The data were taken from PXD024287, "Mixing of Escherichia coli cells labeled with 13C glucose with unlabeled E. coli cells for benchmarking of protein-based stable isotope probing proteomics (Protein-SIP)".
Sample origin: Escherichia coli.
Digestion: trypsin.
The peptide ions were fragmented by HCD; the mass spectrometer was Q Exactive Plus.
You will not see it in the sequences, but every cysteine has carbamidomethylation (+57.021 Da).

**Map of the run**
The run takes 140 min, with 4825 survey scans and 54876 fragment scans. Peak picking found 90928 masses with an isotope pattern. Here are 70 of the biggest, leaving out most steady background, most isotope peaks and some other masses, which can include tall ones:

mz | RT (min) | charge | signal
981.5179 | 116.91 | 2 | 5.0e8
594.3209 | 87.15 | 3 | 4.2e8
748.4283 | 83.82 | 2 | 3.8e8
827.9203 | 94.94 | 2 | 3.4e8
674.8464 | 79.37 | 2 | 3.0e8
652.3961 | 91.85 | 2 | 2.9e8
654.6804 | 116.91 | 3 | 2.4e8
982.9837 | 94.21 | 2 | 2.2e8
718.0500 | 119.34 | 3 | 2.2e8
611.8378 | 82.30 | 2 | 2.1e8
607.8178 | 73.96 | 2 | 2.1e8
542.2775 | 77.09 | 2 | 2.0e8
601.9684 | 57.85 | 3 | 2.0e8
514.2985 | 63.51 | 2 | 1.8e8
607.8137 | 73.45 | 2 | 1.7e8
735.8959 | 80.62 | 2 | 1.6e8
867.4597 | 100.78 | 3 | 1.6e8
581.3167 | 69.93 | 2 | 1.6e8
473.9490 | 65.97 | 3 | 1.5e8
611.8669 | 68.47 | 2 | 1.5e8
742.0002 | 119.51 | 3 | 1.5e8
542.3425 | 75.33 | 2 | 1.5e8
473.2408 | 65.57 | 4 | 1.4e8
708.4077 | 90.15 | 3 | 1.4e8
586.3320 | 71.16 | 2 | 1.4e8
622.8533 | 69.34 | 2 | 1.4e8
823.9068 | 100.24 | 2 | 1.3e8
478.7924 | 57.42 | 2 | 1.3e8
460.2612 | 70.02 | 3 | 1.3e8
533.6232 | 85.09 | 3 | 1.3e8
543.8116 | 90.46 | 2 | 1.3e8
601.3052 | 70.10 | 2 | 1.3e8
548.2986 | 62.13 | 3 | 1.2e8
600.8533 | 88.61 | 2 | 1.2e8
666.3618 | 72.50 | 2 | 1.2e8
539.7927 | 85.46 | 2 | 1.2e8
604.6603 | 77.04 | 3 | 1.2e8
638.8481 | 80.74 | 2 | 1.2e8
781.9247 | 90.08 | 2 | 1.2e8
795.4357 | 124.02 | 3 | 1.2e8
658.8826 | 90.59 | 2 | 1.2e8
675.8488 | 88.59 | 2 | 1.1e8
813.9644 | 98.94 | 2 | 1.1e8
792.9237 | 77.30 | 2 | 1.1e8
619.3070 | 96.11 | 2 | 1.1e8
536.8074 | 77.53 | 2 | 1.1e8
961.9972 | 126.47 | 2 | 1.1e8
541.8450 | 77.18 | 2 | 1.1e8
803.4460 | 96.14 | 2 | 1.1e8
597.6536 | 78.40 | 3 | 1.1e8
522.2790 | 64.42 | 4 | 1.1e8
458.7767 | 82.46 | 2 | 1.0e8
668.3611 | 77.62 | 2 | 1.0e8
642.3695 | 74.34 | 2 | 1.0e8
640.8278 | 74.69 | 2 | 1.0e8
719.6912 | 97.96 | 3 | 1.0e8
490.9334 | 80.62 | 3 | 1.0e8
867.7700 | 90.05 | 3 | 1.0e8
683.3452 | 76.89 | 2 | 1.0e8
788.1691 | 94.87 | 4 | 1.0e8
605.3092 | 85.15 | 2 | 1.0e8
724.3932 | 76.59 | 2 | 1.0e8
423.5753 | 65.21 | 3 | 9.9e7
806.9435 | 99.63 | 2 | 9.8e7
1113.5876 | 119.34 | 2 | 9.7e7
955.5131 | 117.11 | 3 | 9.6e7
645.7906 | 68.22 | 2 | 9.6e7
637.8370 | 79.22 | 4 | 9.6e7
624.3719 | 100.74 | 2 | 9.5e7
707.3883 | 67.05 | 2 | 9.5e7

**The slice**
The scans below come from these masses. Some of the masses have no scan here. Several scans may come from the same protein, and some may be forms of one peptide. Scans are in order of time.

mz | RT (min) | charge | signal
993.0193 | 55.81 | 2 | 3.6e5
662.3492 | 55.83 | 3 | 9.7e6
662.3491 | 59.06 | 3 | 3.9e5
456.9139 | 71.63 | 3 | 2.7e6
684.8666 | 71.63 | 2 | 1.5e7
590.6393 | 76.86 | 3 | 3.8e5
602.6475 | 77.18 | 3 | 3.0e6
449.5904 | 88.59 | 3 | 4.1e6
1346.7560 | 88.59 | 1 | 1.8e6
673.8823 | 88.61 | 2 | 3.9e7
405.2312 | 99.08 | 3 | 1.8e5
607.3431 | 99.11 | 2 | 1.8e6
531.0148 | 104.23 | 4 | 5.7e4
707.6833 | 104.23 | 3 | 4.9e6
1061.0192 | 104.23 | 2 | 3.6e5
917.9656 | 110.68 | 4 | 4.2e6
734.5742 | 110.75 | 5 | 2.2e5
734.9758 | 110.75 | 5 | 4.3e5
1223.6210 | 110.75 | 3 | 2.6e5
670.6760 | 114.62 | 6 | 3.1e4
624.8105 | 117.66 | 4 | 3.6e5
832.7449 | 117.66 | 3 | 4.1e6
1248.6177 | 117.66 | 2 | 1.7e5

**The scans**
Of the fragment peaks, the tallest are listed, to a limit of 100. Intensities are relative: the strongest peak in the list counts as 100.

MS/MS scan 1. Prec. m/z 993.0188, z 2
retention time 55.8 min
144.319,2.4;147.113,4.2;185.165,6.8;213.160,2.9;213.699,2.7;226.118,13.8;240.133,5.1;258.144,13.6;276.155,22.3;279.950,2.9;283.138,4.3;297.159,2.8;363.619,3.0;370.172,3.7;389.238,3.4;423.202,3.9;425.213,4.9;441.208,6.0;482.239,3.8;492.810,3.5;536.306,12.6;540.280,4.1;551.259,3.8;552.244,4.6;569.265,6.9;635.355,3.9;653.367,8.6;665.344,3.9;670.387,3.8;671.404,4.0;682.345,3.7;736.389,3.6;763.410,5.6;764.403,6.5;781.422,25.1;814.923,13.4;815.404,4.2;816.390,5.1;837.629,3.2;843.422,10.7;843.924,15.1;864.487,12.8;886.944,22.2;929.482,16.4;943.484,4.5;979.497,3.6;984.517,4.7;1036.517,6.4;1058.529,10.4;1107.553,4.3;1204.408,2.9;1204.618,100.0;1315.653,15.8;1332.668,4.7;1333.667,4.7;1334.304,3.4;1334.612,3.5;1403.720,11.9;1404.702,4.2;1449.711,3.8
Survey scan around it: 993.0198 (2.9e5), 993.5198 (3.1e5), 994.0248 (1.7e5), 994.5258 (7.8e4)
What each peak is: 147.113 -> y1, 276.155 -> y2, 389.238 -> y3, 536.306 -> y4, 665.344 -> y5, 736.389 -> y6, 864.487 -> y7, 979.497 -> y8, 1036.517 -> y9, 1107.553 -> y10, 1204.618 -> y11, 1332.668 -> y12, 1403.720 -> y13, 814.923 -> y15(2+), 843.422 -> y16(2+), 886.944 -> y17(2+), 943.484 -> y18(2+), 213.160 -> b2, 653.367 -> b7, 781.422 -> b8, 1449.711 -> b15, 258.144 -> y2-H2O, 1315.653 -> y12-NH3, 635.355 -> b7-H2O, 763.410 -> b8-H2O, 764.403 -> b8-NH3, 185.165 -> a2, 984.517 -> precursor-NH3(2+), 226.118 -> int. PQ, 283.138 -> int. GPQ, 370.172 -> int. SGPQ, 425.213 -> int. PQAQ, 540.280 -> int. PAGDKA, 843.924 -> y16(2+) iso1, 1333.667 -> y12 iso1
Possible identities:
1. VLSGPQAQPAGDKAEFIEK - 0.99

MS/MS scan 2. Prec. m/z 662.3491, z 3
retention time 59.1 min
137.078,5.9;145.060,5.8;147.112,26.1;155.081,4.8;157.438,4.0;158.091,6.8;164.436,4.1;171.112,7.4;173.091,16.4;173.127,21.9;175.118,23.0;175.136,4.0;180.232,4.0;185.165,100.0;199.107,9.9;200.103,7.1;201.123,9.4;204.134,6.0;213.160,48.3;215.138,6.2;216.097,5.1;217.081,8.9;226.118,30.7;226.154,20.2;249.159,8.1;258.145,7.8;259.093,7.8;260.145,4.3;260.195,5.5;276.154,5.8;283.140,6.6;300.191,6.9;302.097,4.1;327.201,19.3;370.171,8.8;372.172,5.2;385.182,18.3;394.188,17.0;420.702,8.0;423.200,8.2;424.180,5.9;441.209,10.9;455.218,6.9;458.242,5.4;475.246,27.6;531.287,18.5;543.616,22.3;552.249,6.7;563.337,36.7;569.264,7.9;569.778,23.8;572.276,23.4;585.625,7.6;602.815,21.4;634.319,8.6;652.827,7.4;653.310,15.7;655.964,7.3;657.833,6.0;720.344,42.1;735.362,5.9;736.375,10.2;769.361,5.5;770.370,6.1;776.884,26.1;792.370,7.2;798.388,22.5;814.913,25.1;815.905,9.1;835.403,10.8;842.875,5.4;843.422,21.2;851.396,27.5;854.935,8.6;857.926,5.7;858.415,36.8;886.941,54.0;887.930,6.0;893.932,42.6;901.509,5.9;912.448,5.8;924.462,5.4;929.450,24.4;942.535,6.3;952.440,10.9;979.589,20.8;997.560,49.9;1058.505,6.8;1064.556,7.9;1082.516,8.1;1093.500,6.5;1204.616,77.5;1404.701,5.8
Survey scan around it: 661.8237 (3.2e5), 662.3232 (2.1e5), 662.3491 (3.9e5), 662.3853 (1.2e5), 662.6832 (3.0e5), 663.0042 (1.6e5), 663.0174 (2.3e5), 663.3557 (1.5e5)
The same neutral mass as scan 1, in a different charge state, but 3 min later. Recurring here: that scan's b2, y1, y2, y6, y11, y15(2+), y16(2+) and y17(2+).
What each peak is: 147.112 -> y1, 276.154 -> y2, 736.375 -> y6, 1204.616 -> y11, 602.815 -> y11(2+), 814.913 -> y15(2+), 843.422 -> y16(2+), 886.941 -> y17(2+), 213.160 -> b2, 300.191 -> b3, 258.145 -> y2-H2O, 260.145 -> y4-NH3(2+), 657.833 -> y12-H2O(2+), 185.165 -> a2, 226.118 -> int. PAG, 283.140 -> int. GPQ, 370.171 -> int. SGPQ
Possible identities:
1. VLSGPQAQPAGDKAEFIEK - 0.90

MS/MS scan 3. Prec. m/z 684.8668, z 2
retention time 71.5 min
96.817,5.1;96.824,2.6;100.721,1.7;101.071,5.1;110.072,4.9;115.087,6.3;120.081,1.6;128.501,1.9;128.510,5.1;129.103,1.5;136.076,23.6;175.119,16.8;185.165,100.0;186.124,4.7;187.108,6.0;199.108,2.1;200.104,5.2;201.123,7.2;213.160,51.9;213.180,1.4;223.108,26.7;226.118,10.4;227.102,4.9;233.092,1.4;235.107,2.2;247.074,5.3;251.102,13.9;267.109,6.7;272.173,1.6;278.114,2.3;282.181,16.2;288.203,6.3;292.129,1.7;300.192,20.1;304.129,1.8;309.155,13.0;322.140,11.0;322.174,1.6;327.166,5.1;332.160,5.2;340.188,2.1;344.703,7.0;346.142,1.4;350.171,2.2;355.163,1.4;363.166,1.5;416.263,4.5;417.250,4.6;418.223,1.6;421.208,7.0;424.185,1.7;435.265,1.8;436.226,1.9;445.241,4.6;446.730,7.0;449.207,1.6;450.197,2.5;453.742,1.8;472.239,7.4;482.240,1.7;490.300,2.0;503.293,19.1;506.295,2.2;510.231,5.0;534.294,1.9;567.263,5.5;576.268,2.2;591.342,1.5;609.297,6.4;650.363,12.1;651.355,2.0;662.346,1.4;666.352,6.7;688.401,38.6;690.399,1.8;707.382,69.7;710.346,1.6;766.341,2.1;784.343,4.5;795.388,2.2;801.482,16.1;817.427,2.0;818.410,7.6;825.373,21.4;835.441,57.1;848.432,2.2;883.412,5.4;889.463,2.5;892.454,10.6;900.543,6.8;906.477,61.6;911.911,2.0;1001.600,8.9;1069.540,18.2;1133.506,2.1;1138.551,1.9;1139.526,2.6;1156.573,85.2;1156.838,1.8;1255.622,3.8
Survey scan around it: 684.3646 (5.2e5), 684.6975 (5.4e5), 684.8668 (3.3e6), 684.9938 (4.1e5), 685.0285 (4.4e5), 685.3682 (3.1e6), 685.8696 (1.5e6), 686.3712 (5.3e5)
What each peak is: 175.119 -> y1, 288.203 -> y2, 416.263 -> y3, 503.293 -> y4, 650.363 -> y5, 707.382 -> y6, 835.441 -> y7, 418.223 -> y7(2+), 906.477 -> y8, 453.742 -> y8(2+), 1069.540 -> y9, 1156.573 -> y10, 213.160 -> b2, 300.192 -> b3, 534.294 -> b5, 662.346 -> b6, 817.427 -> y7-H2O, 818.410 -> y7-NH3, 282.181 -> b3-H2O, 445.241 -> b4-H2O, 848.432 -> b8-H2O, 185.165 -> a2, 506.295 -> a5, 187.108 -> int. VS, 200.104 -> int. AQ, 223.108 -> int. SY-CO, 233.092 -> int. SY-H2O, 235.107 -> int. YA, 251.102 -> int. SY, 292.129 -> int. GFS, 304.129 -> int. SYA-H2O, 322.140 -> int. SYA, 332.160 -> int. VSY-H2O, 350.171 -> int. VSY, 363.166 -> int. YAQ, 421.208 -> int. VSYA, 450.197 -> int. SYAQ, 101.071 -> Imm-Q, 120.081 -> Imm-F, 136.076 -> Imm-Y
Possible identities:
1. IVSYAQGFSQLR - 0.99
Probably mixed in: HESGVVTDPQTVLPTTTLR/3 at m/z 684.36, with 267.109 -> b2, 490.300 -> y4, 510.231 -> b5, 591.342 -> y5, 609.297 -> b6, 688.401 -> y6, 710.346 -> b7, 801.482 -> y7, 825.373 -> b8, 1001.600 -> y9

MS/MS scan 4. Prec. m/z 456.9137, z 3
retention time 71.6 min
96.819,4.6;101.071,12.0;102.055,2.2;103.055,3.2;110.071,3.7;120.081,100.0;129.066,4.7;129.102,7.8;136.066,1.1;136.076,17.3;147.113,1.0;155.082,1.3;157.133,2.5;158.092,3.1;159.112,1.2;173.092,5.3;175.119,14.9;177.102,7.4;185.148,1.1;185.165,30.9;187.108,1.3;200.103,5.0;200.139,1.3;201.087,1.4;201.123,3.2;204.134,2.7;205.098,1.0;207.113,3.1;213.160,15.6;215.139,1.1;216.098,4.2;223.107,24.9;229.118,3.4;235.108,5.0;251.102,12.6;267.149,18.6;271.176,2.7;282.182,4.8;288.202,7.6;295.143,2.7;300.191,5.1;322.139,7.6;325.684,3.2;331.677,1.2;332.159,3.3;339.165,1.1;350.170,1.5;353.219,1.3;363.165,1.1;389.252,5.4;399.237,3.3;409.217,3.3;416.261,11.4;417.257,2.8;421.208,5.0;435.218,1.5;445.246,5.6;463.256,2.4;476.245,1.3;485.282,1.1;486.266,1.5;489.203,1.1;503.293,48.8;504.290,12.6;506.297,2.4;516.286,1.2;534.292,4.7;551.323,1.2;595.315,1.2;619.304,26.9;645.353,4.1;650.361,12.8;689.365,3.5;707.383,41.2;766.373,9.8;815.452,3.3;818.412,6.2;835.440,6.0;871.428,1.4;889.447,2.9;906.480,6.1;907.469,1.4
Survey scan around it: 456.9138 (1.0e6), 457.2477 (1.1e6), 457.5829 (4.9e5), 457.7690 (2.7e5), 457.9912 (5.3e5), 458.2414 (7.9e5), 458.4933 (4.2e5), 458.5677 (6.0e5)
The same neutral mass as scan 3, at another charge and at about the same time. The peaks in common include that scan's y1, y2, y3, y4, y5, y6, y7 and y8.
What each peak is: 175.119 -> y1, 288.202 -> y2, 416.261 -> y3, 503.293 -> y4, 650.361 -> y5, 325.684 -> y5(2+), 707.383 -> y6, 835.440 -> y7, 906.480 -> y8, 213.160 -> b2, 300.191 -> b3, 463.256 -> b4, 534.292 -> b5, 158.092 -> y1-NH3, 271.176 -> y2-NH3, 399.237 -> y3-NH3, 485.282 -> y4-H2O, 486.266 -> y4-NH3, 689.365 -> y6-H2O, 818.412 -> y7-NH3, 409.217 -> y7-H2O(2+), 889.447 -> y8-NH3, 282.182 -> b3-H2O, 445.246 -> b4-H2O, 516.286 -> b5-H2O, 185.165 -> a2, 506.297 -> a5, 159.112 -> int. VS-CO, 177.102 -> int. GF-CO, 187.108 -> int. VS, 200.103 -> int. AQ, 205.098 -> int. GF, 207.113 -> int. YA-CO, 216.098 -> int. SQ, 223.107 -> int. SY-CO, 235.108 -> int. YA, 251.102 -> int. SY, 322.139 -> int. SYA, 332.159 -> int. VSY-H2O, 350.170 -> int. VSY, 363.165 -> int. YAQ, 421.208 -> int. VSYA, 101.071 -> Imm-Q, 120.081 -> Imm-F, 136.076 -> Imm-Y
Possible identities:
1. IVSYAQGFSQLR - 0.99

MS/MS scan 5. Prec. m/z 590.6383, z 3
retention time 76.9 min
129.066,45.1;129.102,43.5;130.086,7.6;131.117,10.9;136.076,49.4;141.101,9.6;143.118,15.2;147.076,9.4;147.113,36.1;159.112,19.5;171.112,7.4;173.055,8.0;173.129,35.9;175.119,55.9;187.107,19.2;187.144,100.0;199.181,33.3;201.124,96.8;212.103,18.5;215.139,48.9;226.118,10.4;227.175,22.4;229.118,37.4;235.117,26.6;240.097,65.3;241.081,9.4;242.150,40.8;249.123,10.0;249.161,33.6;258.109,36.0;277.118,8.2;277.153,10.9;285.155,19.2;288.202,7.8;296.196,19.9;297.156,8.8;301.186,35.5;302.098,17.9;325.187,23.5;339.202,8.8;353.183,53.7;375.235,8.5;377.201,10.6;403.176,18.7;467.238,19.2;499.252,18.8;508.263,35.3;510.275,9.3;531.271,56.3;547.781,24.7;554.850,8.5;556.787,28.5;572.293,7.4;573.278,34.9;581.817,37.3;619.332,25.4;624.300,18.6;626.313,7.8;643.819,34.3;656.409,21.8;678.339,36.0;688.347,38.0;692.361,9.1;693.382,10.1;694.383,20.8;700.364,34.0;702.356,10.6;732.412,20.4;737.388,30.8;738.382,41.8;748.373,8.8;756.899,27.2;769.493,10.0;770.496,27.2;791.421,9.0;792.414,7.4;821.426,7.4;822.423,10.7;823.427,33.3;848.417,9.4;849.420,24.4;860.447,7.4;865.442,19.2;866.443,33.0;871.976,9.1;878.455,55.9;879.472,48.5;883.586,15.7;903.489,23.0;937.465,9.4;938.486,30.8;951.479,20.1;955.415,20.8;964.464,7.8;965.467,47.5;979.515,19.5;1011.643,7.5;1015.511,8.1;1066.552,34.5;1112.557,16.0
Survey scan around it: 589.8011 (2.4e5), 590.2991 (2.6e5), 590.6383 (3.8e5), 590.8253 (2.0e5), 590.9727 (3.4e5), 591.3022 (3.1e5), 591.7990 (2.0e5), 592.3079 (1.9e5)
What each peak is: 175.119 -> y1, 531.271 -> y4, 678.339 -> y5, 791.421 -> y6, 878.455 -> y7, 1015.511 -> y8, 508.263 -> y8(2+), 1112.557 -> y9, 556.787 -> y9(2+), 643.819 -> y11(2+), 700.364 -> y12(2+), 756.899 -> y13(2+), 258.109 -> b2, 860.447 -> y7-H2O, 499.252 -> y8-H2O(2+), 547.781 -> y9-H2O(2+), 240.097 -> b2-H2O, 241.081 -> b2-NH3, 353.183 -> b3-H2O, 737.388 -> b7-H2O
Possible identities:
1. EQLLSSPHSLFPVCR - 0.99

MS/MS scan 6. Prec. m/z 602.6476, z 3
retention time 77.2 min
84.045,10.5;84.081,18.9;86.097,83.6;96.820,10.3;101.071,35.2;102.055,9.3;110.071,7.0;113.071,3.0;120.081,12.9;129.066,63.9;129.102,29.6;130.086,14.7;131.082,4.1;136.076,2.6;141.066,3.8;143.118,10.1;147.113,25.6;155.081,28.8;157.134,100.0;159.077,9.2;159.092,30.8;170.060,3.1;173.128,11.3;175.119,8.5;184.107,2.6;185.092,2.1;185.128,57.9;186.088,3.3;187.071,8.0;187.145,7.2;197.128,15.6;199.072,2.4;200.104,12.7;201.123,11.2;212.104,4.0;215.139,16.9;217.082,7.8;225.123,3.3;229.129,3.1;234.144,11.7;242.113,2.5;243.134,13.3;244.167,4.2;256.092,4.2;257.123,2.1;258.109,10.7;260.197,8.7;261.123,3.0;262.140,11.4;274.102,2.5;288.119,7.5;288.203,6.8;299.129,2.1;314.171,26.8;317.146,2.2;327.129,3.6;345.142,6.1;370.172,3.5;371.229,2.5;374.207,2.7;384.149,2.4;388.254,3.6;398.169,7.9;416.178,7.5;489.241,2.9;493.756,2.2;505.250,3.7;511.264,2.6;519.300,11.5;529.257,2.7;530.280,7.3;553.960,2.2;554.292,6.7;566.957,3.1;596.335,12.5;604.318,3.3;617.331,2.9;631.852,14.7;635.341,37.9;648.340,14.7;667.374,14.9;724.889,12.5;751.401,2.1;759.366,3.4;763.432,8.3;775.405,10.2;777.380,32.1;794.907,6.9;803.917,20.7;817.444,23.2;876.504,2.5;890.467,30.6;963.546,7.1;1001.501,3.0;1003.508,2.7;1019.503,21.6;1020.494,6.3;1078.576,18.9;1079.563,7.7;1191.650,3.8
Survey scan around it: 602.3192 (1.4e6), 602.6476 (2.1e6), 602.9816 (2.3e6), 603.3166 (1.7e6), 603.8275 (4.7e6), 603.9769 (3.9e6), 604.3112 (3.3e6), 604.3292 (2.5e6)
What each peak is: 147.113 -> y1, 262.140 -> y2, 635.341 -> y5, 763.432 -> y6, 876.504 -> y7, 963.546 -> y8, 1078.576 -> y9, 1191.650 -> y10, 596.335 -> y10(2+), 631.852 -> y11(2+), 667.374 -> y12(2+), 724.889 -> y13(2+), 775.405 -> y14(2+), 803.917 -> y15(2+), 129.066 -> b2, 200.104 -> b3, 257.123 -> b4, 129.102 -> y1-H2O, 130.086 -> y1-NH3, 617.331 -> y5-H2O, 794.907 -> y15-H2O(2+), 101.071 -> a2, 229.129 -> a4, 186.088 -> int. GAG, 256.092 -> int. GTD-H2O, 258.109 -> int. DAA, 274.102 -> int. GTD, 288.119 -> int. TDA, 345.142 -> int. AGTD, 374.207 -> int. PYL, 84.081 -> Imm-K-NH3, 86.097 -> Imm-L/I, 136.076 -> Imm-Y
Possible identities:
1. AGAGTDAAIDSLKPYLDK - 0.99
Probably mixed in: ALEIEEMQLK/2 at m/z 602.32, with 185.128 -> b2, 260.197 -> y2, 314.171 -> b3, 388.254 -> y3, 648.340 -> y5, 777.380 -> y6, 890.467 -> y7, 1019.503 -> y8

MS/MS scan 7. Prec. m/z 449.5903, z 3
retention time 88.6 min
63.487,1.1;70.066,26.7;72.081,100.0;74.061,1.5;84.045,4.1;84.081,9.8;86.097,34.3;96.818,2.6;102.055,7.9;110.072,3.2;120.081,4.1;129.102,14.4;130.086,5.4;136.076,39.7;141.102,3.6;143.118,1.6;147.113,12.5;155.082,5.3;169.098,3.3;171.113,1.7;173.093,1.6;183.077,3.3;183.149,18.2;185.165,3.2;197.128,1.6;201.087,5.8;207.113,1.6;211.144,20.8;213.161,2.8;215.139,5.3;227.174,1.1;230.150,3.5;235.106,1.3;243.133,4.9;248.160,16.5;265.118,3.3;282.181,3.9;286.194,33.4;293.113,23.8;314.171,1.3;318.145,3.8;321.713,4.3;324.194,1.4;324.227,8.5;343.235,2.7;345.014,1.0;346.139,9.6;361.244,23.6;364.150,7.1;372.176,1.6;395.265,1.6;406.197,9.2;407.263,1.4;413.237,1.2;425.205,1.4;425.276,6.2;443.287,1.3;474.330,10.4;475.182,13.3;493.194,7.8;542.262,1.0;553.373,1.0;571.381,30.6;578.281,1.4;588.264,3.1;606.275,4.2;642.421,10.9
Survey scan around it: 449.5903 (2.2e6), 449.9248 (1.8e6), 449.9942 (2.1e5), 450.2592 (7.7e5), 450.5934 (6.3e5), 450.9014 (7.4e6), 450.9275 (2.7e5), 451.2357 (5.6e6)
What each peak is: 147.113 -> y1, 74.061 -> y1(2+), 248.160 -> y2, 361.244 -> y3, 474.330 -> y4, 571.381 -> y5, 286.194 -> y5(2+), 642.421 -> y6, 321.713 -> y6(2+), 201.087 -> b2, 364.150 -> b3, 493.194 -> b4, 606.275 -> b5, 129.102 -> y1-H2O, 130.086 -> y1-NH3, 230.150 -> y2-H2O, 343.235 -> y3-H2O, 553.373 -> y5-H2O, 183.077 -> b2-H2O, 346.139 -> b3-H2O, 475.182 -> b4-H2O, 588.264 -> b5-H2O, 102.055 -> a1, 173.093 -> a2, 578.281 -> a5, 141.102 -> int. AP-CO, 143.118 -> int. VA-CO, 169.098 -> int. AP, 171.113 -> int. VA, 183.149 -> int. PI-CO, 185.165 -> int. LV-CO, 197.128 -> int. LT-H2O, 207.113 -> int. AY-CO, 211.144 -> int. PI, 213.161 -> int. LV, 215.139 -> int. LT, 227.174 -> int. IL, 235.106 -> int. AY, 243.133 -> int. EL, 265.118 -> int. YE-CO, 282.181 -> int. API, 293.113 -> int. YE, 324.227 -> int. PIL, 395.265 -> int. APIL, 406.197 -> int. YEL, 413.237 -> int. ELVA, 425.276 -> int. PILT, 70.066 -> Imm-P, 72.081 -> Imm-V, 84.045 -> Imm-E-H2O, 84.081 -> Imm-K-NH3, 86.097 -> Imm-L/I, 136.076 -> Imm-Y
Possible identities:
1. EAYELVAPILTK - 0.99

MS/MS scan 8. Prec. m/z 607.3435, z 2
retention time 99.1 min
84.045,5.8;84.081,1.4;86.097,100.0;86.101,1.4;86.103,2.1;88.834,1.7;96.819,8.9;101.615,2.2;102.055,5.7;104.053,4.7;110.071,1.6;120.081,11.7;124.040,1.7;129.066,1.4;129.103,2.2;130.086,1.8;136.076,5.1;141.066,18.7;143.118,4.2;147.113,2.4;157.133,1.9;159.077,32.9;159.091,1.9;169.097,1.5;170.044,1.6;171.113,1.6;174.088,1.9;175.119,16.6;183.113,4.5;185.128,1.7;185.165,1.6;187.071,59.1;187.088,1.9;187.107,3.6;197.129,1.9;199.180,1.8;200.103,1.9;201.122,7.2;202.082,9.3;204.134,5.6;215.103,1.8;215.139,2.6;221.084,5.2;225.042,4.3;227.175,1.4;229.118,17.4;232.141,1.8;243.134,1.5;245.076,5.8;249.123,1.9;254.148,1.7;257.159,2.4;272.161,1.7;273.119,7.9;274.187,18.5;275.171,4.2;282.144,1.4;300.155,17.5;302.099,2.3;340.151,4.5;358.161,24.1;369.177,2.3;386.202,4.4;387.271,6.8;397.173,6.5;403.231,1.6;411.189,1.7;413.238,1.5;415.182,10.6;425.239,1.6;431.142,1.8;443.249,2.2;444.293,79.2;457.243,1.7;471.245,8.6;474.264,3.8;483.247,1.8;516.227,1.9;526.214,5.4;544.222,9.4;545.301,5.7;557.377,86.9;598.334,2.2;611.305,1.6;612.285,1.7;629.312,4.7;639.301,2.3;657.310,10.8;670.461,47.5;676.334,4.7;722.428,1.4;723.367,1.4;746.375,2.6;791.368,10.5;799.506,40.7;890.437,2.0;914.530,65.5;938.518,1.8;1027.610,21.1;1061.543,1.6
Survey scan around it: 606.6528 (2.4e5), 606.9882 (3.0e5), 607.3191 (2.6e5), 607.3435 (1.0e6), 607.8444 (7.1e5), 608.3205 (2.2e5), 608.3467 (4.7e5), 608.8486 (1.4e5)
What each peak is: 175.119 -> y1, 274.187 -> y2, 387.271 -> y3, 444.293 -> y4, 557.377 -> y5, 670.461 -> y6, 799.506 -> y7, 914.530 -> y8, 1027.610 -> y9, 187.071 -> b2, 300.155 -> b3, 415.182 -> b4, 544.222 -> b5, 657.310 -> b6, 257.159 -> y2-NH3, 282.144 -> b3-H2O, 397.173 -> b4-H2O, 526.214 -> b5-H2O, 639.301 -> b6-H2O, 159.077 -> a2, 272.161 -> a3, 516.227 -> a5, 629.312 -> a6, 598.334 -> precursor-H2O(2+), 143.118 -> int. IG-CO, 171.113 -> int. IG, 199.180 -> int. II-CO, 201.122 -> int. LD-CO, 215.139 -> int. EL-CO, 227.175 -> int. II, 229.118 -> int. LD, 243.134 -> int. EL, 245.076 -> int. DE, 340.151 -> int. ELD-H2O, 358.161 -> int. ELD, 413.238 -> int. EIIG, 471.245 -> int. LDEI, 84.045 -> Imm-E-H2O, 86.097 -> Imm-L/I, 102.055 -> Imm-E
Possible identities:
1. GELDEIIGIVR - 0.99

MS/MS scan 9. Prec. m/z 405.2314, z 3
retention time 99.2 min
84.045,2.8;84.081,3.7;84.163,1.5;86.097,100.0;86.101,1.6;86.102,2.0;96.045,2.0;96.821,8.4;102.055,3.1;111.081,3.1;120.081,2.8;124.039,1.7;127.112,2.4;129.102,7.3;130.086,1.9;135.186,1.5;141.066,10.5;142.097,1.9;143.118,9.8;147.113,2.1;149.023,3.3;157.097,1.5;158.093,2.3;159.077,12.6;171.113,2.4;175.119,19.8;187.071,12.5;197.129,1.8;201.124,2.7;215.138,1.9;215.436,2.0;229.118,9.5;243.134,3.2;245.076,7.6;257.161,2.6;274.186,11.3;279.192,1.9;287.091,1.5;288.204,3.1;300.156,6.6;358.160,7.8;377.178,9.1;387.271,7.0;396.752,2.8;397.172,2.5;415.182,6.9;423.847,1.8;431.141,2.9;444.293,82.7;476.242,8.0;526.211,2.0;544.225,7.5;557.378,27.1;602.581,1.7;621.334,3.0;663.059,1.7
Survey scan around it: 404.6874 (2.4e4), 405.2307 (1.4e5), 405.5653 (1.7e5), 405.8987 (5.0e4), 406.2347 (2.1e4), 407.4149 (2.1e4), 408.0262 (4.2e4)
Same neutral mass as scan 8, at another charge and at about the same time. Shared peaks include scan 8's b3, b4, b5, y1, y2, y3, y4 and y5.
What each peak is: 175.119 -> y1, 274.186 -> y2, 387.271 -> y3, 444.293 -> y4, 557.378 -> y5, 279.192 -> y5(2+), 187.071 -> b2, 300.156 -> b3, 415.182 -> b4, 544.225 -> b5, 158.093 -> y1-NH3, 257.161 -> y2-NH3, 397.172 -> b4-H2O, 526.211 -> b5-H2O, 159.077 -> a2, 143.118 -> int. IG-CO, 171.113 -> int. IG, 201.124 -> int. LD-CO, 215.138 -> int. EL-CO, 229.118 -> int. LD, 243.134 -> int. EL, 245.076 -> int. DE, 358.160 -> int. ELD, 84.045 -> Imm-E-H2O, 86.097 -> Imm-L/I, 102.055 -> Imm-E
Possible identities:
1. GELDEIIGIVR - 0.99

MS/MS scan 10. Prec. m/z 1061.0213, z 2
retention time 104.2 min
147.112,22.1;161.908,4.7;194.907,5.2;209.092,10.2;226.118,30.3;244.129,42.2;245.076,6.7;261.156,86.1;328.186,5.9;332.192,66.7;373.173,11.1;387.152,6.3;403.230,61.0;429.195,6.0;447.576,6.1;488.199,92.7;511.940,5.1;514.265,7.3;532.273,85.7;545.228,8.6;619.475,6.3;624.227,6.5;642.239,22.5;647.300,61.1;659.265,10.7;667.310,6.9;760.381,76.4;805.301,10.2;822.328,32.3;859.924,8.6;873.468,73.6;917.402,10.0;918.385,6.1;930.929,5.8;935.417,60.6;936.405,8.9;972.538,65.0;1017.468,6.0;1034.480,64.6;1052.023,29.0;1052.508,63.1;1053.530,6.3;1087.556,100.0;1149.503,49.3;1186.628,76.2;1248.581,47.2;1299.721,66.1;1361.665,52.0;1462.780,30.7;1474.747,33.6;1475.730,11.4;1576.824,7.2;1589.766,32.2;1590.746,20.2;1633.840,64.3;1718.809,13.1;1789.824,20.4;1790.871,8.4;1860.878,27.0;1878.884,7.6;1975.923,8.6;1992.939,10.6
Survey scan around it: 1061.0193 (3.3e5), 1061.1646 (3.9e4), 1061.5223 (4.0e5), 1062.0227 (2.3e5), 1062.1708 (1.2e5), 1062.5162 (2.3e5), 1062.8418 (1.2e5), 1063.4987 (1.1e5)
What each peak is: 147.112 -> y1, 261.156 -> y2, 332.192 -> y3, 403.230 -> y4, 532.273 -> y5, 647.300 -> y6, 760.381 -> y7, 873.468 -> y8, 972.538 -> y9, 1087.556 -> y10, 1186.628 -> y11, 1299.721 -> y12, 1462.780 -> y13, 1576.824 -> y14, 1633.840 -> y15, 1992.939 -> y18, 244.129 -> b2, 373.173 -> b3, 488.199 -> b4, 545.228 -> b5, 659.265 -> b6, 822.328 -> b7, 935.417 -> b8, 1034.480 -> b9, 1149.503 -> b10, 1248.581 -> b11, 1361.665 -> b12, 1474.747 -> b13, 1589.766 -> b14, 1718.809 -> b15, 1789.824 -> b16, 1860.878 -> b17, 514.265 -> y5-H2O, 1975.923 -> y18-NH3, 226.118 -> b2-H2O, 642.239 -> b6-NH3, 805.301 -> b7-NH3, 917.402 -> b8-H2O, 918.385 -> b8-NH3, 1017.468 -> b9-NH3, 1052.023 -> precursor-H2O(2+), 1052.508 -> precursor-NH3(2+), 245.076 -> int. DE, 328.186 -> int. LVD, 387.152 -> int. DEAA, 429.195 -> int. LDEA
Possible identities:
1. KDEDGNYLVDVILDEAANK - 0.99

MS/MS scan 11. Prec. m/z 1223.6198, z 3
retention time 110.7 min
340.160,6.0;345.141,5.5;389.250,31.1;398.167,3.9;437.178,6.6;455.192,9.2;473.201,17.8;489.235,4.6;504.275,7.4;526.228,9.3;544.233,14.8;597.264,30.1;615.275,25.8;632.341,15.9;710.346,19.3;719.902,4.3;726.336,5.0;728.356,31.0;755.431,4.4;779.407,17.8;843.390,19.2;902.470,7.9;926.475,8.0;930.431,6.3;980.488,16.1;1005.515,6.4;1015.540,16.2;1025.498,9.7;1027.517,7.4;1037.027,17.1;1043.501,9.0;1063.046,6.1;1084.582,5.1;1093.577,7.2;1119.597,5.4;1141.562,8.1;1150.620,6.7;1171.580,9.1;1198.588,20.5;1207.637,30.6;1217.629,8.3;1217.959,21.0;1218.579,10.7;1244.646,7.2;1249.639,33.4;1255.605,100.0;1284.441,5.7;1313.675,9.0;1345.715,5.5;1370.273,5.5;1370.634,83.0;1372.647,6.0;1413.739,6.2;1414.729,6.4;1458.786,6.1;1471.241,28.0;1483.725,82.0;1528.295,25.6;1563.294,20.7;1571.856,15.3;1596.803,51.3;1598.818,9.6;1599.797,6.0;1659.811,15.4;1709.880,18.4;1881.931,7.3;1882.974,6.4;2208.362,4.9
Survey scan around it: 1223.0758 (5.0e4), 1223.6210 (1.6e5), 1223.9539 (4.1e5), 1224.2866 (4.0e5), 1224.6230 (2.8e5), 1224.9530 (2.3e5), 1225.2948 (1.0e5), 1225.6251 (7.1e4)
What each peak is: 389.250 -> y3, 504.275 -> y4, 632.341 -> y5, 779.407 -> y6, 926.475 -> y7, 1027.517 -> y8, 1141.562 -> y9, 1198.588 -> y10, 1255.605 -> y11, 1370.634 -> y12, 1483.725 -> y13, 1596.803 -> y14, 1709.880 -> y15, 1881.931 -> y17, 1005.515 -> y18(2+), 1063.046 -> y19(2+), 1249.639 -> y22(2+), 1313.675 -> y23(2+), 1413.739 -> y25(2+), 1471.241 -> y26(2+), 1563.294 -> y28(2+), 1598.818 -> y29(2+), 473.201 -> b6, 544.233 -> b7, 615.275 -> b8, 728.356 -> b9, 843.390 -> b10, 930.431 -> b11, 1043.501 -> b12, 1171.580 -> b13, 1659.811 -> b17, 980.488 -> b20(2+), 1037.027 -> b21(2+), 1093.577 -> b22(2+), 1207.637 -> b24(2+), 340.160 -> b5-H2O, 455.192 -> b6-H2O, 526.228 -> b7-H2O, 597.264 -> b8-H2O, 710.346 -> b9-H2O, 1025.498 -> b12-H2O, 1084.582 -> b22-H2O(2+), 1217.629 -> precursor-H2O(3+), 1217.959 -> precursor-NH3(3+), 345.141 -> int. QDT, 489.235 -> int. PYLD
Possible identities:
1. AGAGTDAAIDSLKPYLDKGDIIIDGGNTFFQDTIR - 0.99

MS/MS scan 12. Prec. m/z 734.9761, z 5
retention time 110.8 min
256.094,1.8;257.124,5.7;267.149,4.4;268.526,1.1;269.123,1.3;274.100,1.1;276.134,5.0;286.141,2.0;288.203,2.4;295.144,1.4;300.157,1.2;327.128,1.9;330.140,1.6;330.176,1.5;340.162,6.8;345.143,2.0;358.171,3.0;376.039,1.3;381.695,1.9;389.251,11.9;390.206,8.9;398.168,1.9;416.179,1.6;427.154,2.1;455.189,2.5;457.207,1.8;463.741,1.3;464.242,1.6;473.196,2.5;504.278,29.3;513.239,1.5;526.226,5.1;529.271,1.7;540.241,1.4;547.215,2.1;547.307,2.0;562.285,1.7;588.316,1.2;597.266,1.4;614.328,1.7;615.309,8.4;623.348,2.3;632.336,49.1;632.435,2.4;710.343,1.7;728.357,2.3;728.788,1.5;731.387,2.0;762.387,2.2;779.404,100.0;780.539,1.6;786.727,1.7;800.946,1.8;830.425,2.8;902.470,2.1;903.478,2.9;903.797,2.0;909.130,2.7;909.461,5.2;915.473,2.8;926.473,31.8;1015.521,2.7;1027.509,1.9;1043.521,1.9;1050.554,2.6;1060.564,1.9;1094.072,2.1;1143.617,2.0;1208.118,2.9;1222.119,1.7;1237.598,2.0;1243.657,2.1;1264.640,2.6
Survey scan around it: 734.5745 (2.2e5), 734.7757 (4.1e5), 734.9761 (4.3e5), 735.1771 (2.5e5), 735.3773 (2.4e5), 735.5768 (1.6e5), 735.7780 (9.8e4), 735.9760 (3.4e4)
What each peak is: 288.203 -> y2, 389.251 -> y3, 504.278 -> y4, 632.336 -> y5, 779.404 -> y6, 390.206 -> y6(2+), 926.473 -> y7, 463.741 -> y7(2+), 257.124 -> b4, 358.171 -> b5, 473.196 -> b6, 728.357 -> b9, 1264.640 -> b26(2+), 614.328 -> y5-H2O, 615.309 -> y5-NH3, 381.695 -> y6-NH3(2+), 562.285 -> y9-H2O(2+), 1237.598 -> y11-H2O, 340.162 -> b5-H2O, 455.189 -> b6-H2O, 526.226 -> b7-H2O, 597.266 -> b8-H2O, 710.343 -> b9-H2O, 330.176 -> a5, 267.149 -> int. FF-CO, 276.134 -> int. FQ, 286.141 -> int. GDI, 295.144 -> int. FF, 300.157 -> int. AID, 327.128 -> int. QDT-H2O, 330.140 -> int. GGNT, 345.143 -> int. QDT, 416.179 -> int. DKGD, 464.242 -> y7(2+) iso1
Possible identities:
1. AGAGTDAAIDSLKPYLDKGDIIIDGGNTFFQDTIR via the M+2 peak - 0.90

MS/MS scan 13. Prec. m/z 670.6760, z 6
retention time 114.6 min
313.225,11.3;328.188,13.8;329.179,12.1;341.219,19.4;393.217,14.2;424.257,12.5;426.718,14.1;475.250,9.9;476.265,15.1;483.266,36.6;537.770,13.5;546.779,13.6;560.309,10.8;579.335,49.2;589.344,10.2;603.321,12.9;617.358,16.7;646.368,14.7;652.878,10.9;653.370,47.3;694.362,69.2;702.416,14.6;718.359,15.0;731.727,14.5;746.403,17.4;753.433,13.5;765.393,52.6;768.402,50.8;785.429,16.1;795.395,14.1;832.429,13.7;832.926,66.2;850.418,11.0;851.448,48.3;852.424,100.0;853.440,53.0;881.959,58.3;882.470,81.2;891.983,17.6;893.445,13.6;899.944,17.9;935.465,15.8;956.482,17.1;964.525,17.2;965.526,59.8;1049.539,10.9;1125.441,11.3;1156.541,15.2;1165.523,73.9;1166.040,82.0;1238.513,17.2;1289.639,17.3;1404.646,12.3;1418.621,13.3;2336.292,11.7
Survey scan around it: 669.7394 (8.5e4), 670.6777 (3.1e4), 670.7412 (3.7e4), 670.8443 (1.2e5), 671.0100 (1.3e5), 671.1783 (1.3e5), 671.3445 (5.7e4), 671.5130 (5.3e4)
What each peak is: 579.335 -> y5, 694.362 -> y6, 852.424 -> y8, 426.718 -> y8(2+), 965.526 -> y9, 483.266 -> y9(2+), 589.344 -> y11(2+), 653.370 -> y13(2+), 753.433 -> y15(2+), 765.393 -> b8, 893.445 -> b9, 546.779 -> b11(2+), 603.321 -> b12(2+), 899.944 -> b17(2+), 935.465 -> b18(2+), 1165.523 -> b22(2+), 537.770 -> b11-H2O(2+), 1156.541 -> b22-H2O(2+), 328.188 -> int. LDV, 341.219 -> int. VAGL
Possible identities:
1. GGTDLHALQQALDVEHLADDDDIATVAGLVISAN[Deamidated]GHIPR - 0.85

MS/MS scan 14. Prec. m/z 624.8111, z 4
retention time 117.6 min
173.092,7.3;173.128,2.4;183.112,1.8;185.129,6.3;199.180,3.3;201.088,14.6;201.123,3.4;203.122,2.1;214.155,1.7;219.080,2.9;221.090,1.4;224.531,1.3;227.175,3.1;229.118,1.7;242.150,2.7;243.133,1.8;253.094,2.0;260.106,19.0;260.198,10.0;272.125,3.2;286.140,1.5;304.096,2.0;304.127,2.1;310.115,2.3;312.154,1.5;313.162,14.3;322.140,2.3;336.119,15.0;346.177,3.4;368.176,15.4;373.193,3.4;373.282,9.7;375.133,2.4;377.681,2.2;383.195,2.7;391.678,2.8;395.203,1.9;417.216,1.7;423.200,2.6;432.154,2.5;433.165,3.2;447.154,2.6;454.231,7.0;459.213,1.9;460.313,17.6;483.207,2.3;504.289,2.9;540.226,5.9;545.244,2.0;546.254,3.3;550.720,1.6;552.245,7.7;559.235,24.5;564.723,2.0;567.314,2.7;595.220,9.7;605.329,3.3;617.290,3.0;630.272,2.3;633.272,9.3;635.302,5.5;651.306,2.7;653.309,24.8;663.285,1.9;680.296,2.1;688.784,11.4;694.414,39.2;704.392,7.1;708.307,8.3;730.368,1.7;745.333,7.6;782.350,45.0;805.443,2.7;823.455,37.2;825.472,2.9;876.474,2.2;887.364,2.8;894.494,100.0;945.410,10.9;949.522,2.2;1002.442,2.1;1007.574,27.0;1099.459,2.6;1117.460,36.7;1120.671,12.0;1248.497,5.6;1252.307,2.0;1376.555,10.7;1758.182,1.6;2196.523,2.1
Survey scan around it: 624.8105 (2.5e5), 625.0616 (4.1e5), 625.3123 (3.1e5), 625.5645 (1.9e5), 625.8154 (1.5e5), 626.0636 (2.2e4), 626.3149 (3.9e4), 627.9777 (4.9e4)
What each peak is: 260.198 -> y2, 373.282 -> y3, 460.313 -> y4, 694.414 -> y6, 823.455 -> y7, 894.494 -> y8, 1007.574 -> y9, 504.289 -> y9(2+), 1120.671 -> y10, 368.176 -> b3, 483.207 -> b4, 540.226 -> b5, 653.309 -> b6, 782.350 -> b7, 391.678 -> b7(2+), 945.410 -> b8, 1002.442 -> b9, 1117.460 -> b10, 559.235 -> b10(2+), 1248.497 -> b11, 1376.555 -> b12, 688.784 -> b12(2+), 745.333 -> b13(2+), 805.443 -> y7-H2O, 876.474 -> y8-H2O, 635.302 -> b6-H2O, 1099.459 -> b10-H2O, 550.720 -> b10-NH3(2+), 203.122 -> a2, 173.092 -> int. AE-CO, 173.128 -> int. SL-CO, 183.112 -> int. SL-H2O, 185.129 -> int. IA, 199.180 -> int. LI-CO, 201.088 -> int. AE, 201.123 -> int. SL, 214.155 -> int. QL-CO, 227.175 -> int. LI, 242.150 -> int. QL, 243.133 -> int. IE, 253.094 -> int. HN[Deamidated], 260.106 -> int. MQ, 272.125 -> int. AEA, 286.140 -> int. N[Deamidated]GI, 304.096 -> int. GDM, 304.127 -> int. AYS-H2O, 310.115 -> int. HN[Deamidated]G, 322.140 -> int. AYS, 336.119 -> int. YGD, 373.193 -> int. MQL, 375.133 -> int. DMQ, 423.200 -> int. HN[Deamidated]GI, 432.154 -> int. GDMQ
Possible identities:
1. MVHN[Deamidated]GIEYGDMQLIAEAYSLLK - 0.98

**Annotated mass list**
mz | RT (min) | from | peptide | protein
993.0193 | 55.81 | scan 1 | VLSGPQAQPAGDKAEFIEK | gnd
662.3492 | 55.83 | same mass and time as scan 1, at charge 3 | VLSGPQAQPAGDKAEFIEK | gnd
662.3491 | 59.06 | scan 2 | VLSGPQAQPAGDKAEFIEK | gnd
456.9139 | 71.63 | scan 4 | IVSYAQGFSQLR | gnd
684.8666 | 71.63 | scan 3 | IVSYAQGFSQLR | gnd
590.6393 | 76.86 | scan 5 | EQLLSSPHSLFPVCR | yoaE
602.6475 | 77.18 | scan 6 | AGAGTDAAIDSLKPYLDK | gnd
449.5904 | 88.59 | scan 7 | EAYELVAPILTK | gnd
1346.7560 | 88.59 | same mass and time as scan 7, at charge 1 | EAYELVAPILTK | gnd
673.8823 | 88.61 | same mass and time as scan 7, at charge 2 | EAYELVAPILTK | gnd
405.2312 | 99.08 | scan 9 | GELDEIIGIVR | yoaE
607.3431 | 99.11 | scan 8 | GELDEIIGIVR | yoaE
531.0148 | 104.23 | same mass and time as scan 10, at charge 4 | KDEDGNYLVDVILDEAANK | gnd
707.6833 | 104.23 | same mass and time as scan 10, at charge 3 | KDEDGNYLVDVILDEAANK | gnd
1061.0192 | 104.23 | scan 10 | KDEDGNYLVDVILDEAANK | gnd
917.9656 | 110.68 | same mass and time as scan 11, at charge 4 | AGAGTDAAIDSLKPYLDKGDIIIDGGNTFFQDTIR | gnd
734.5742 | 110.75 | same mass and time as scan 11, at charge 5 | AGAGTDAAIDSLKPYLDKGDIIIDGGNTFFQDTIR | gnd
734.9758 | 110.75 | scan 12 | AGAGTDAAIDSLKPYLDKGDIIIDGGNTFFQDTIR via the M+2 peak | gnd
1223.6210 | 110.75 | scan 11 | AGAGTDAAIDSLKPYLDKGDIIIDGGNTFFQDTIR | gnd
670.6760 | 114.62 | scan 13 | GGTDLHALQQALDVEHLADDDDIATVAGLVISAN[Deamidated]GHIPR | yoaE
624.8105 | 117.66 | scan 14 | MVHN[Deamidated]GIEYGDMQLIAEAYSLLK | gnd
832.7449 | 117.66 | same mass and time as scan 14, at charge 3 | MVHN[Deamidated]GIEYGDMQLIAEAYSLLK | gnd
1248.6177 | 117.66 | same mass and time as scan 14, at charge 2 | MVHN[Deamidated]GIEYGDMQLIAEAYSLLK | gnd

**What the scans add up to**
- Scans 1, 2, 3, 4, 6, 7, 10, 11, 12 and 14: 7 peptides of 6-phosphogluconate dehydrogenase, decarboxylating (gnd, P00350). These scans cover residues 76-110, 147-158, 184-205, 242-260, 302-320 and 330-341 of its 468 residues.
- Scans 5, 8, 9 and 13: 3 peptides of UPF0053 inner membrane protein YoaE (yoaE, P0AEC2). These scans cover residues 324-349 and 442-480 of its 518 residues.